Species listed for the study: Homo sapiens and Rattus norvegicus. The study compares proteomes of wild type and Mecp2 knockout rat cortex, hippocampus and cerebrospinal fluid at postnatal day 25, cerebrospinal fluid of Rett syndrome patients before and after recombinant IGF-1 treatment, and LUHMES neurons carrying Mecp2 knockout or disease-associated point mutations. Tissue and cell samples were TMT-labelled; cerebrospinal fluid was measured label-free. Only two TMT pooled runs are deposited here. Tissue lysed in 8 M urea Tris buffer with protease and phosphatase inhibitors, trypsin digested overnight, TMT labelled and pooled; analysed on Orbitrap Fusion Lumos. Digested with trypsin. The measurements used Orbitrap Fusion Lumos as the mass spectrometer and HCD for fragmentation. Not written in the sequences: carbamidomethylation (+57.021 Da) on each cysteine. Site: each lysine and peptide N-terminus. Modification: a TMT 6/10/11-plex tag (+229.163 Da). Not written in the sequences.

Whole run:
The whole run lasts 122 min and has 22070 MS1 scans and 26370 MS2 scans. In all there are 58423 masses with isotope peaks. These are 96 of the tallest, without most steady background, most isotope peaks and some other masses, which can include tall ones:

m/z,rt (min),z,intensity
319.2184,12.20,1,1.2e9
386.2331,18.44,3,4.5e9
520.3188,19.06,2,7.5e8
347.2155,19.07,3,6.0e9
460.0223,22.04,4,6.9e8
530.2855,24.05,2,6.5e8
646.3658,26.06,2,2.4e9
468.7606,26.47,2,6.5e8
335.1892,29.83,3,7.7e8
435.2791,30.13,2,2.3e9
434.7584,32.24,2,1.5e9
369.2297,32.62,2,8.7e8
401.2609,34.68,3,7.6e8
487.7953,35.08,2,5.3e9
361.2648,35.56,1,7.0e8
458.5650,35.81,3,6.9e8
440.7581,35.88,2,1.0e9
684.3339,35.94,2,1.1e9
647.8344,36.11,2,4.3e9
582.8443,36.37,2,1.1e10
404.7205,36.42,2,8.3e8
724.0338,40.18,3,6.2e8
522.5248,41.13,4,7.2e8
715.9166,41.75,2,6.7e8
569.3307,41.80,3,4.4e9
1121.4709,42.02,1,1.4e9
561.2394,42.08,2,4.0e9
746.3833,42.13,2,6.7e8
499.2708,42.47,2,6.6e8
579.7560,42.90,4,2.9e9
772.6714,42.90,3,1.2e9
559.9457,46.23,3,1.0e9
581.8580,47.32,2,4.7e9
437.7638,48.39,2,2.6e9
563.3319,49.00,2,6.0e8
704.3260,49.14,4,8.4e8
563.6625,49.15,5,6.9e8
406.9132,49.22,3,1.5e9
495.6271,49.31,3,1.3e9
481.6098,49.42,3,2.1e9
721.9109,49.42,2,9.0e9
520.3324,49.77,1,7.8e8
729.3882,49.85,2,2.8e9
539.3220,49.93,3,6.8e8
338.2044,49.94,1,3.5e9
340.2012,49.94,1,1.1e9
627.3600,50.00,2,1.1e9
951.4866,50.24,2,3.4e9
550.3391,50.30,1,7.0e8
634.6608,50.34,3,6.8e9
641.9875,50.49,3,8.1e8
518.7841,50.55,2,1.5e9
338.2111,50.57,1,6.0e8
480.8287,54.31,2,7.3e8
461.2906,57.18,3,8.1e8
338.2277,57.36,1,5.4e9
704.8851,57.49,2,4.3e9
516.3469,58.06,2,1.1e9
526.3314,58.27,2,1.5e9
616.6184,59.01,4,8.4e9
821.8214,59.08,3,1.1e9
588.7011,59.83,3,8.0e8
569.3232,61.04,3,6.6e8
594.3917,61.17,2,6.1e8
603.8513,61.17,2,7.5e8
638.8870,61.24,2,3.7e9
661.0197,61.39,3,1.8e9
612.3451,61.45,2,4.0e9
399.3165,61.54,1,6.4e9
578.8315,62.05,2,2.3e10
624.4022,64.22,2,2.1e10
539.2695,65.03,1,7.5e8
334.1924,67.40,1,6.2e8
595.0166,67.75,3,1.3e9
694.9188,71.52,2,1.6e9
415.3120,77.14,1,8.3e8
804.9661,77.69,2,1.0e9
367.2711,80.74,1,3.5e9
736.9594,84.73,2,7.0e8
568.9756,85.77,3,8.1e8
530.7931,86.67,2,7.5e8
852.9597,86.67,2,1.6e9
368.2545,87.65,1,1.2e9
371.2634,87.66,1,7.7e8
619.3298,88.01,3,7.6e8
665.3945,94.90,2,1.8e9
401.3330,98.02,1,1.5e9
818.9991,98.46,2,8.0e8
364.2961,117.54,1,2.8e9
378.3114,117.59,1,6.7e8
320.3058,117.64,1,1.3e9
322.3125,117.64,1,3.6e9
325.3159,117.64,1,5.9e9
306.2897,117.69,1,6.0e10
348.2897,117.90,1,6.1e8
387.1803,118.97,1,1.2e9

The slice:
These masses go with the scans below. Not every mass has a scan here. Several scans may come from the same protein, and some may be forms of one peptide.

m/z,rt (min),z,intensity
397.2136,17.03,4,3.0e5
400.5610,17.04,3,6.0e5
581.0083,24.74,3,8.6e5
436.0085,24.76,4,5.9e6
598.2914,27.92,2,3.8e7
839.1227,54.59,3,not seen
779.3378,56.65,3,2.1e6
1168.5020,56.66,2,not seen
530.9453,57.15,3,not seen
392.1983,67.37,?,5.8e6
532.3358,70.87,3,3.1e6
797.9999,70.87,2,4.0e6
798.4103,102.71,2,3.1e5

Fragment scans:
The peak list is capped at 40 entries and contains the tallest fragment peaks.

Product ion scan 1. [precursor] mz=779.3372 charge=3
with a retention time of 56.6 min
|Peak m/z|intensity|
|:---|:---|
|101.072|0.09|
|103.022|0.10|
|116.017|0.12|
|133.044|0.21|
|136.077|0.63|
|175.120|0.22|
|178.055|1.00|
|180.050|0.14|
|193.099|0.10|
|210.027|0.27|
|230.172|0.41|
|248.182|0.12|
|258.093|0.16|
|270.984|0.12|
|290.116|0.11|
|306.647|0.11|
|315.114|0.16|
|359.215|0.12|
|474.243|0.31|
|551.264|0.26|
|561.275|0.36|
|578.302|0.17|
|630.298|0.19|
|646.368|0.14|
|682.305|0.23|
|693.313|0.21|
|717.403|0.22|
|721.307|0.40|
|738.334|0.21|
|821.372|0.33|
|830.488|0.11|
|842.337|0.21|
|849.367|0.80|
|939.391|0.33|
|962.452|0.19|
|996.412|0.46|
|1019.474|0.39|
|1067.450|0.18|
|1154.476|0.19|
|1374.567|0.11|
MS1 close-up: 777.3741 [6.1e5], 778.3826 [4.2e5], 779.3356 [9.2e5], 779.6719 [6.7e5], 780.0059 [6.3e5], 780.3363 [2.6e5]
Annotation: {"101.07": "imm(Q)", "133.04": "imm(C(cam))", "136.08": "imm(Y)", "175.12": "y1", "230.17": "cleaved tag", "258.09": "internal-PC", "315.11": "internal-GPC", "359.22": "b1", "474.24": "b2", "551.26": "y5", "561.28": "b3", "682.31": "y6", "693.31": "a4", "721.31": "b4", "821.37": "a5", "842.34": "y7", "849.37": "b5", "939.39": "y8", "962.45": "b6", "996.41": "y9", "1019.47": "b7", "1067.45": "y10", "1154.48": "y11", "1374.57": "y13"}
Putative IDs:
- EDSCQLGYSAGPCMGMTSR - 0.99
Protein: Protein AMBP (AMBP, P02760, Homo sapiens)

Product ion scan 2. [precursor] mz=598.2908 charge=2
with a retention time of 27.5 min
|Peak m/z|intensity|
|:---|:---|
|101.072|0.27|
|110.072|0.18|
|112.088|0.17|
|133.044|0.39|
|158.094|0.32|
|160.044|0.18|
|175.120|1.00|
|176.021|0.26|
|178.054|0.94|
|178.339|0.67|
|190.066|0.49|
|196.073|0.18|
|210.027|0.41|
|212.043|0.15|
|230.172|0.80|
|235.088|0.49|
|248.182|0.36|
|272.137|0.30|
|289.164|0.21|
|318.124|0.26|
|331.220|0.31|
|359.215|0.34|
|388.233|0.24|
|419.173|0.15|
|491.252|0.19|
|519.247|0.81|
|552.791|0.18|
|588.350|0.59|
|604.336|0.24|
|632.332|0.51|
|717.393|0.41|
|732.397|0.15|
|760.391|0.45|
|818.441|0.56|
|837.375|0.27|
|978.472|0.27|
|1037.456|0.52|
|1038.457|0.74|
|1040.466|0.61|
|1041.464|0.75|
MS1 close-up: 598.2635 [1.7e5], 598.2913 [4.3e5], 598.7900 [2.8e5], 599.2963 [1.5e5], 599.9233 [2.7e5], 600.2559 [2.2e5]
Annotation: {"101.07": "imm(Q)", "112.09": "imm(R-NH3)", "133.04": "imm(C(cam))", "158.09": "y1-NH3", "175.12": "y1", "230.17": "cleaved tag", "318.12": "y2-NH3", "331.22": "a1", "359.22": "b1", "419.17": "y3-NH3", "491.25": "a2", "519.25": "b2", "604.34": "a3", "632.33": "b3", "732.40": "a4", "760.39": "b4", "837.38": "y6"}
Putative IDs:
- ECLQTCR - 0.99
Protein: Protein AMBP (AMBP, P02760, Homo sapiens)

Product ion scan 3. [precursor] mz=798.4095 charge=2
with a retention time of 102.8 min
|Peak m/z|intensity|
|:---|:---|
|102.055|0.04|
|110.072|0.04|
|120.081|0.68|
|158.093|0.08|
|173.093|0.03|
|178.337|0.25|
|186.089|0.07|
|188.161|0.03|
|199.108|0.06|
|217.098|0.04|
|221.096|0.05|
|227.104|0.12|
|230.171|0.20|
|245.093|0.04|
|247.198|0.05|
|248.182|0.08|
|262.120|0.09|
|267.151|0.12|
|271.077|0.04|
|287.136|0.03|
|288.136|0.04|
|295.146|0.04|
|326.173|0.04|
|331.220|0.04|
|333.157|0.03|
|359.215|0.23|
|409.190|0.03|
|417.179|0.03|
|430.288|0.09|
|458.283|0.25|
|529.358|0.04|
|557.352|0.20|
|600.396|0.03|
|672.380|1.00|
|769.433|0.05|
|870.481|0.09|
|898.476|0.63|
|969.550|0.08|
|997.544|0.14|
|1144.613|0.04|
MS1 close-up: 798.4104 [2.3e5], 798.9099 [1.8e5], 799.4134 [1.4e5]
Annotation: {"102.06": "y1-H2O", "120.08": "imm(F)", "158.09": "internal-NA-CO", "173.09": "y2-H2O", "186.09": "internal-NA", "199.11": "internal-PE-CO", "227.10": "internal-PE", "230.17": "cleaved tag", "262.12": "internal-FN", "267.15": "internal-FF-CO", "287.14": "y3-H2O", "295.15": "internal-FF", "326.17": "internal-PEV", "331.22": "a1", "333.16": "internal-FNA", "359.22": "b1", "409.19": "internal-FFN", "430.29": "a2", "458.28": "b2", "529.36": "a3", "557.35": "b3", "672.38": "b4", "769.43": "b5", "870.48": "a6", "898.48": "b6", "969.55": "a7", "997.54": "b7", "1144.61": "b8"}
Putative IDs:
- EVVDPEVFFNAT - 0.99
Protein: Plakophilin-1 (PKP1, Q13835, Homo sapiens)

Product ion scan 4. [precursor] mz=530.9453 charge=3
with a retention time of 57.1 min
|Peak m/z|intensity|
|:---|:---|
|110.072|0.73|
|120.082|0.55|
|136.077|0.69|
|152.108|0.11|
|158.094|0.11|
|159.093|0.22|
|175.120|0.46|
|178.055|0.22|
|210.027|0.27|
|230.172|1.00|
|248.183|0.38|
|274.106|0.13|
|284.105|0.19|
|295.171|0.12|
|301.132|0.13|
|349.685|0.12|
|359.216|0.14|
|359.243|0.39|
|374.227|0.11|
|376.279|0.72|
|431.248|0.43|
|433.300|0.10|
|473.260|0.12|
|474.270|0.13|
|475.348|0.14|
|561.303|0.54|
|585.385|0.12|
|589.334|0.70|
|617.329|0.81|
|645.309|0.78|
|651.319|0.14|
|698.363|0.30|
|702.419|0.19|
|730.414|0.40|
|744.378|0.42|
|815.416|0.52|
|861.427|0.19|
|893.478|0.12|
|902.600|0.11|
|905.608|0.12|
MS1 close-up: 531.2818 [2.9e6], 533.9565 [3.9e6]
Annotation: {"110.07": "imm(H)", "136.08": "imm(Y)", "158.09": "y1-NH3", "159.09": "imm(W)", "175.12": "y1", "230.17": "cleaved tag", "274.11": "internal-SDA", "301.13": "internal-YH", "349.69": "y6++", "359.24": "y3", "374.23": "b2", "431.25": "b3", "474.27": "y4", "561.30": "y5", "589.33": "a4", "617.33": "b4", "698.36": "y6", "702.42": "a5", "730.41": "b5", "861.43": "y7", "893.48": "b6"}
Putative IDs:
- GSGWLYHSDAIR - 0.99
Protein: Plakophilin-1 (PKP1, Q13835, Homo sapiens)

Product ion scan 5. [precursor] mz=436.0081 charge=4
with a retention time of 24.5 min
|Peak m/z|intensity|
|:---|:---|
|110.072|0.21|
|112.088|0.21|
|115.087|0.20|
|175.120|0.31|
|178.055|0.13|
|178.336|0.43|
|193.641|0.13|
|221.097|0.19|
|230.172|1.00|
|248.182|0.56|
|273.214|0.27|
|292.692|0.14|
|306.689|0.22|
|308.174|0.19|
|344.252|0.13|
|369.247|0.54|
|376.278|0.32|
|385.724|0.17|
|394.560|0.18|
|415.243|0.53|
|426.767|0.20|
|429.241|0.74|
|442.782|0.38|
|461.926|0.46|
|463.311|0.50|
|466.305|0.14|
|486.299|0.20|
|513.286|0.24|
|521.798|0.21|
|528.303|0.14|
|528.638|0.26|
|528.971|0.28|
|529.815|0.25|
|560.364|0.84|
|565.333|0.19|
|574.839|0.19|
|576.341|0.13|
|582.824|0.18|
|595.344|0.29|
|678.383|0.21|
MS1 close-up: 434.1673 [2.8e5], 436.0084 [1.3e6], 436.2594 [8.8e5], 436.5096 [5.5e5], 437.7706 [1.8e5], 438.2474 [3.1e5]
Annotation: {"112.09": "imm(R-NH3)", "193.64": "b1++", "230.17": "cleaved tag", "306.69": "b3++", "376.28": "y1", "385.72": "b5++", "394.56": "b9+++", "429.24": "b6++", "442.78": "y6++", "463.31": "y2", "466.31": "b2-NH3", "486.30": "y7++", "513.29": "b8++", "529.82": "y8++", "560.36": "y3", "565.33": "y9++", "582.82": "b9-NH3++", "595.34": "b3-NH3", "678.38": "y11++"}
Putative IDs:
- RPEASSPARPSK - 0.99
Protein: Receptor-type tyrosine-protein phosphatase N2 (PTPRN2, Q92932, Homo sapiens)

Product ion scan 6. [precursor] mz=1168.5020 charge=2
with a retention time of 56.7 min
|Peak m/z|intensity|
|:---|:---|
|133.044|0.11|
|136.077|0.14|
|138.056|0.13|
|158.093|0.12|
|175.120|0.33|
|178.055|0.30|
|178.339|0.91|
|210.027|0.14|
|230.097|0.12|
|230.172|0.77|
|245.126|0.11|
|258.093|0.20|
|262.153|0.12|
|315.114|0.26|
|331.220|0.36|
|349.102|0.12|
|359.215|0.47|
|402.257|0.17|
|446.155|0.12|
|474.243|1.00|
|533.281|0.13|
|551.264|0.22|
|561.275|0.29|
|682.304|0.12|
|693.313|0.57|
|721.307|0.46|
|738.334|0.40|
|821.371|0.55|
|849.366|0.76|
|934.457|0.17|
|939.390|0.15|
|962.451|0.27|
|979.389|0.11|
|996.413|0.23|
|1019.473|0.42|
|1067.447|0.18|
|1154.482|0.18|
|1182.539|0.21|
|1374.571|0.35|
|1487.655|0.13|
Same neutral mass as scan 1, at another charge and at about the same time. The peaks in common include scan 1's y1, y5, y6, y8, y9, y10, y11 and y13.
Annotation: {"133.04": "imm(C(cam))", "136.08": "imm(Y)", "158.09": "y1-NH3", "175.12": "y1", "230.10": "internal-PC-CO", "230.17": "cleaved tag", "245.13": "y2-NH3", "258.09": "internal-PC", "262.15": "y2", "315.11": "internal-GPC", "331.22": "a1", "349.10": "internal-CMG", "359.22": "b1", "446.16": "internal-GPCM", "474.24": "b2", "533.28": "a3", "551.26": "y5", "561.28": "b3", "682.30": "y6", "693.31": "a4", "721.31": "b4", "821.37": "a5", "849.37": "b5", "934.46": "a6", "939.39": "y8", "962.45": "b6", "979.39": "y9-NH3", "996.41": "y9", "1019.47": "b7", "1067.45": "y10", "1154.48": "y11", "1182.54": "b8", "1374.57": "y13", "1487.66": "y14"}
Putative IDs:
- EDSCQLGYSAGPCMGMTSR - 0.99
Protein: Protein AMBP (AMBP, P02760, Homo sapiens)

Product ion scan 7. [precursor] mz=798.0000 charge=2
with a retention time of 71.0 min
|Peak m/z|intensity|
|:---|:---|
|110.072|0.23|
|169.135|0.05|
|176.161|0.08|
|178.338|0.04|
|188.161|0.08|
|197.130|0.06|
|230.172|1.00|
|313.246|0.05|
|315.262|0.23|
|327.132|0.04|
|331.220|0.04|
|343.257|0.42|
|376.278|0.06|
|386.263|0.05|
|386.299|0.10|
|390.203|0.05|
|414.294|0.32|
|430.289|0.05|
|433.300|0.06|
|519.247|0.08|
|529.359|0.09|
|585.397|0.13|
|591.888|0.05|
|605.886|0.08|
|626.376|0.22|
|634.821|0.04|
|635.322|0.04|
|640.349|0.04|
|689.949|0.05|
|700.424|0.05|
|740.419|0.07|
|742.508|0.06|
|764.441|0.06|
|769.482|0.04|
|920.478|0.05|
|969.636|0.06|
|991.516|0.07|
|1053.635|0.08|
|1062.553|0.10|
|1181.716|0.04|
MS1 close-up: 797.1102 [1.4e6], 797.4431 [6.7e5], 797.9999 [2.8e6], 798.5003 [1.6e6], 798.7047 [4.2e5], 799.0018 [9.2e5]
Annotation: {"230.17": "cleaved tag", "315.26": "a1", "343.26": "b1", "376.28": "y1", "386.30": "a2", "414.29": "b2", "529.36": "y3-NH3", "626.38": "b4", "742.51": "y5", "969.64": "y7", "1181.72": "y9"}
Putative IDs:
- LAPDVQVPAVK - 0.98
Protein: Cardiomyopathy-associated protein 5 (Cmya5, M0R557, Rattus norvegicus)
Probably co-isolated: TVVSGSCAAHSLLITTEGK (3+), giving b2 430.29, y2 433.30, y5 764.44, b7 920.48, b8 991.52, b9 1062.55

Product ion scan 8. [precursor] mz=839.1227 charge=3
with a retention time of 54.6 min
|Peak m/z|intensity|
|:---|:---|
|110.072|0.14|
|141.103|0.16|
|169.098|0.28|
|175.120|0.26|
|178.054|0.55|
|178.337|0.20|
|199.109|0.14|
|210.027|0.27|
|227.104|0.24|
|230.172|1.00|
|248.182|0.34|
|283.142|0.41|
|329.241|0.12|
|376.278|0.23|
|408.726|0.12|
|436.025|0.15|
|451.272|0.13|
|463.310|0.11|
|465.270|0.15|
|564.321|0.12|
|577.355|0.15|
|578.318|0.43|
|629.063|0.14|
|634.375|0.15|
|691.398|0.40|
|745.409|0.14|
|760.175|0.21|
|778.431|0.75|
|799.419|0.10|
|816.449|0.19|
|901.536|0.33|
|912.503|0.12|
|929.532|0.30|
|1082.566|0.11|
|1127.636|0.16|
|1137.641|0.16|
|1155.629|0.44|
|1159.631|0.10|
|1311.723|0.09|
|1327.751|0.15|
Annotation: {"230.17": "cleaved tag", "283.14": "internal-PAN", "376.28": "y1", "408.73": "b5++", "463.31": "y2", "465.27": "b6++", "577.36": "y4", "578.32": "b8++", "634.38": "y5", "691.40": "y6", "745.41": "b4", "778.43": "y7", "799.42": "b5-NH3", "816.45": "b5", "901.54": "a6", "929.53": "b6", "1127.64": "a8", "1155.63": "b8", "1159.63": "y11"}
Putative IDs:
- RTEEALPEVTPANVSGGGGSK with an M+1 precursor - 0.99
Protein: Contactin-4 (CNTN4, Q8IWV2, Homo sapiens)

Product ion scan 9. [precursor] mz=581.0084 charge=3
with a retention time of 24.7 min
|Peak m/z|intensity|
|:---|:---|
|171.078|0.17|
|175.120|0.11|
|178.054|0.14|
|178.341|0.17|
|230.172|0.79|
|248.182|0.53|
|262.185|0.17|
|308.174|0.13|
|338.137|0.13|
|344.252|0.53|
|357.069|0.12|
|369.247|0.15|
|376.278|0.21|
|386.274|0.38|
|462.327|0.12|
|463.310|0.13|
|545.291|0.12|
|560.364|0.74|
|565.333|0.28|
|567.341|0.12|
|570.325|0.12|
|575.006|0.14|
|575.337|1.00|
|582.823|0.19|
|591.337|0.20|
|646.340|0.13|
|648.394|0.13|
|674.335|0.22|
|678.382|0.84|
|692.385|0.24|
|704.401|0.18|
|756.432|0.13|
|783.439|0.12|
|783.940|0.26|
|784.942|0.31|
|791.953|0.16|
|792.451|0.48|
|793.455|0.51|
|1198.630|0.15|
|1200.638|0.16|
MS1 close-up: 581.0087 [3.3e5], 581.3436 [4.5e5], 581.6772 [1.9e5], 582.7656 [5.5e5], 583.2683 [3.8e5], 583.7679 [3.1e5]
Same neutral mass as scan 5, in a different charge state and at about the same time. Recurring here: that scan's y1, y2, y3, y9++ and y11++.
Annotation: {"230.17": "cleaved tag", "376.28": "y1", "386.27": "b1", "463.31": "y2", "560.36": "y3", "565.33": "y9++", "575.01": "prec-H2O+++", "575.34": "prec-NH3+++", "582.82": "b9-NH3++", "591.34": "b9++", "678.38": "y11++"}
Putative IDs:
- RPEASSPARPSK - 0.90
Protein: Receptor-type tyrosine-protein phosphatase N2 (PTPRN2, Q92932, Homo sapiens)

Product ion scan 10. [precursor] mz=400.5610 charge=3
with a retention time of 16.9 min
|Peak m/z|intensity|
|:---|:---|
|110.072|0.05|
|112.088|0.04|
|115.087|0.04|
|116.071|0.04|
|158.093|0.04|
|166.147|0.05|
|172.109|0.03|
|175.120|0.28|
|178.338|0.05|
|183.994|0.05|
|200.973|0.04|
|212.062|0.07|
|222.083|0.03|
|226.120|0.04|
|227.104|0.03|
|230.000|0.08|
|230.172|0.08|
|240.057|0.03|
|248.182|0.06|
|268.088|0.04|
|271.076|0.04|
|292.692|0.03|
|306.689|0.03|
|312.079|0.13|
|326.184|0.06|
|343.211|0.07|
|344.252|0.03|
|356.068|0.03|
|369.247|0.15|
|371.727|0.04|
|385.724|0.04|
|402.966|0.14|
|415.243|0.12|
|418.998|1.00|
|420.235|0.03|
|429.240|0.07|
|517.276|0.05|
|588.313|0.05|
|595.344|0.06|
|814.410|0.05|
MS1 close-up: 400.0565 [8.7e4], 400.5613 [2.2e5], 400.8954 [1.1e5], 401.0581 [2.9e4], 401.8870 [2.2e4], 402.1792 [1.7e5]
Against scan 5, this peptide measures about 541.34 Da lighter. The peaks in common include that scan's b3++, b5++ and b6++. Moved by the same mass, divided by the ion's charge: that scan's y6++ to 172.11 (y3++ here).
Annotation: {"112.09": "imm(R-NH3)", "158.09": "y1-NH3", "172.11": "y3++", "175.12": "y1", "230.17": "cleaved tag", "306.69": "b3++", "326.18": "y3-NH3", "343.21": "y3", "385.72": "b5++", "420.24": "b6-H2O++", "429.24": "b6++", "517.28": "y5", "588.31": "y6", "595.34": "b3-NH3", "814.41": "y8"}
Putative IDs:
- RPEASSPAR - 0.99
Protein: Receptor-type tyrosine-protein phosphatase N2 (PTPRN2, Q92932, Homo sapiens)

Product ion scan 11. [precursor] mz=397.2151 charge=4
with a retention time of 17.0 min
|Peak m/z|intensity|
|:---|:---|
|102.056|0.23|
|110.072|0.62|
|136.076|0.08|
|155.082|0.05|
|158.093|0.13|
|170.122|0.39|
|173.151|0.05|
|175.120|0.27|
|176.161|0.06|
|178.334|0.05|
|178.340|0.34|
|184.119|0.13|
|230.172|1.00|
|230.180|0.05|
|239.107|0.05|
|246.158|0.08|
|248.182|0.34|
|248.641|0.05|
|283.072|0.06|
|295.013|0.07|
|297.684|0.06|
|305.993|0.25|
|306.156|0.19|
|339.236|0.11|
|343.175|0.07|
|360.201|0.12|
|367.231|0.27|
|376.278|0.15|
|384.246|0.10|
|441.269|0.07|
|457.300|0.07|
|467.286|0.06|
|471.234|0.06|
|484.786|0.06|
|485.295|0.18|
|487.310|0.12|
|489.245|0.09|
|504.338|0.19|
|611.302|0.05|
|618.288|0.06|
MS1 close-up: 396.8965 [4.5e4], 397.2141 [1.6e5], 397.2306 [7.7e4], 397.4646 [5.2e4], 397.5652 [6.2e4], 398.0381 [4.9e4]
Annotation: {"102.06": "imm(E)", "110.07": "imm(H)", "158.09": "y1-NH3", "175.12": "y1", "184.12": "b1++", "230.17": "cleaved tag", "246.16": "y2", "248.64": "b2++", "306.16": "b3++", "339.24": "a1", "343.18": "y3-NH3", "360.20": "y3", "367.23": "b1", "471.23": "y4-H2O", "484.79": "b4++", "489.25": "y4", "611.30": "b3", "618.29": "y5"}
Putative IDs:
- HEDKEENAR - 0.99
Protein: Contactin-4 (CNTN4, Q8IWV2, Homo sapiens)

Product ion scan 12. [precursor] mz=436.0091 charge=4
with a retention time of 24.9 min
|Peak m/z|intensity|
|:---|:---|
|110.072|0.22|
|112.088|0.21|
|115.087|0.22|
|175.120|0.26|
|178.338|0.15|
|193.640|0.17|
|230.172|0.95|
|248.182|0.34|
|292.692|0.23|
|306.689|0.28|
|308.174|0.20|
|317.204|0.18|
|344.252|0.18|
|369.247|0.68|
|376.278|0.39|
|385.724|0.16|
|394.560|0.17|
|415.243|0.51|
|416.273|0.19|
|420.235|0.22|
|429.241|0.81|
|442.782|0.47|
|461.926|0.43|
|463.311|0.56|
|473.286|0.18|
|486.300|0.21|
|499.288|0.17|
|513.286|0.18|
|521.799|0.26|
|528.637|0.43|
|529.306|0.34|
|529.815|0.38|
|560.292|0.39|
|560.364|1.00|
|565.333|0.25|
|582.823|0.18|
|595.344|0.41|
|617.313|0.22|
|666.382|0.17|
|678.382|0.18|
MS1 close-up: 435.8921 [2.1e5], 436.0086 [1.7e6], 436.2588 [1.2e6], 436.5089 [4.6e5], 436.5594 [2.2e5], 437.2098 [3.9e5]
The same neutral mass as scan 9, at another charge and at about the same time. The peaks in common include that scan's y1, y2, y3, y9++ and y11++.
Annotation: {"112.09": "imm(R-NH3)", "193.64": "b1++", "230.17": "cleaved tag", "306.69": "b3++", "376.28": "y1", "385.72": "b5++", "394.56": "b9+++", "420.24": "y10+++", "429.24": "b6++", "442.78": "y6++", "463.31": "y2", "486.30": "y7++", "513.29": "b8++", "529.82": "y8++", "560.36": "y3", "565.33": "y9++", "582.82": "b9-NH3++", "595.34": "b3-NH3", "666.38": "b4-NH3", "678.38": "y11++"}
Putative IDs:
- RPEASSPARPSK - 0.99
Protein: Receptor-type tyrosine-protein phosphatase N2 (PTPRN2, Q92932, Homo sapiens)

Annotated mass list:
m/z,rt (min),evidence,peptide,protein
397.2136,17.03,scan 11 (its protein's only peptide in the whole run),HEDKEENAR,CNTN4 (rests on one peptide)
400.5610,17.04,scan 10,RPEASSPAR,PTPRN2
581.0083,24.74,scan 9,RPEASSPARPSK,PTPRN2
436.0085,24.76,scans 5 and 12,RPEASSPARPSK,PTPRN2
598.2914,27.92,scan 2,ECLQTCR,AMBP
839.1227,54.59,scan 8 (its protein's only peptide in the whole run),RTEEALPEVTPANVSGGGGSK with an M+1 precursor,CNTN4 (rests on one peptide)
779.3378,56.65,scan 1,EDSCQLGYSAGPCMGMTSR,AMBP
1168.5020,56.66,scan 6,EDSCQLGYSAGPCMGMTSR,AMBP
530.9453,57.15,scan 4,GSGWLYHSDAIR,PKP1
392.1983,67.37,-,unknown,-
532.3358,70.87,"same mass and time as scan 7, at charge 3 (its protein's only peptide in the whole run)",LAPDVQVPAVK,Cmya5 (rests on one peptide)
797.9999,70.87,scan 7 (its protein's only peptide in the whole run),LAPDVQVPAVK,Cmya5 (rests on one peptide)
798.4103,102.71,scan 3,EVVDPEVFFNAT,PKP1

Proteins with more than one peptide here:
- Scans 1, 2 and 6: 2 peptides of Protein AMBP (AMBP, P02760, Homo sapiens). These scans cover residues 228-246 and 276-282 of its 352 residues.
- Scans 3 and 4: 2 peptides of Plakophilin-1 (PKP1, Q13835, Homo sapiens). These scans cover residues 396-407 and 539-550 of its 747 residues.
- Scans 5, 9, 10 and 12: 2 peptides of Receptor-type tyrosine-protein phosphatase N2 (PTPRN2, Q92932, Homo sapiens). These scans cover residues 119-130 of its 1015 residues.
- Scans 8 and 11: 2 peptides of Contactin-4 (CNTN4, Q8IWV2, Homo sapiens). These scans cover residues 693-713 and 843-851 of its 1026 residues.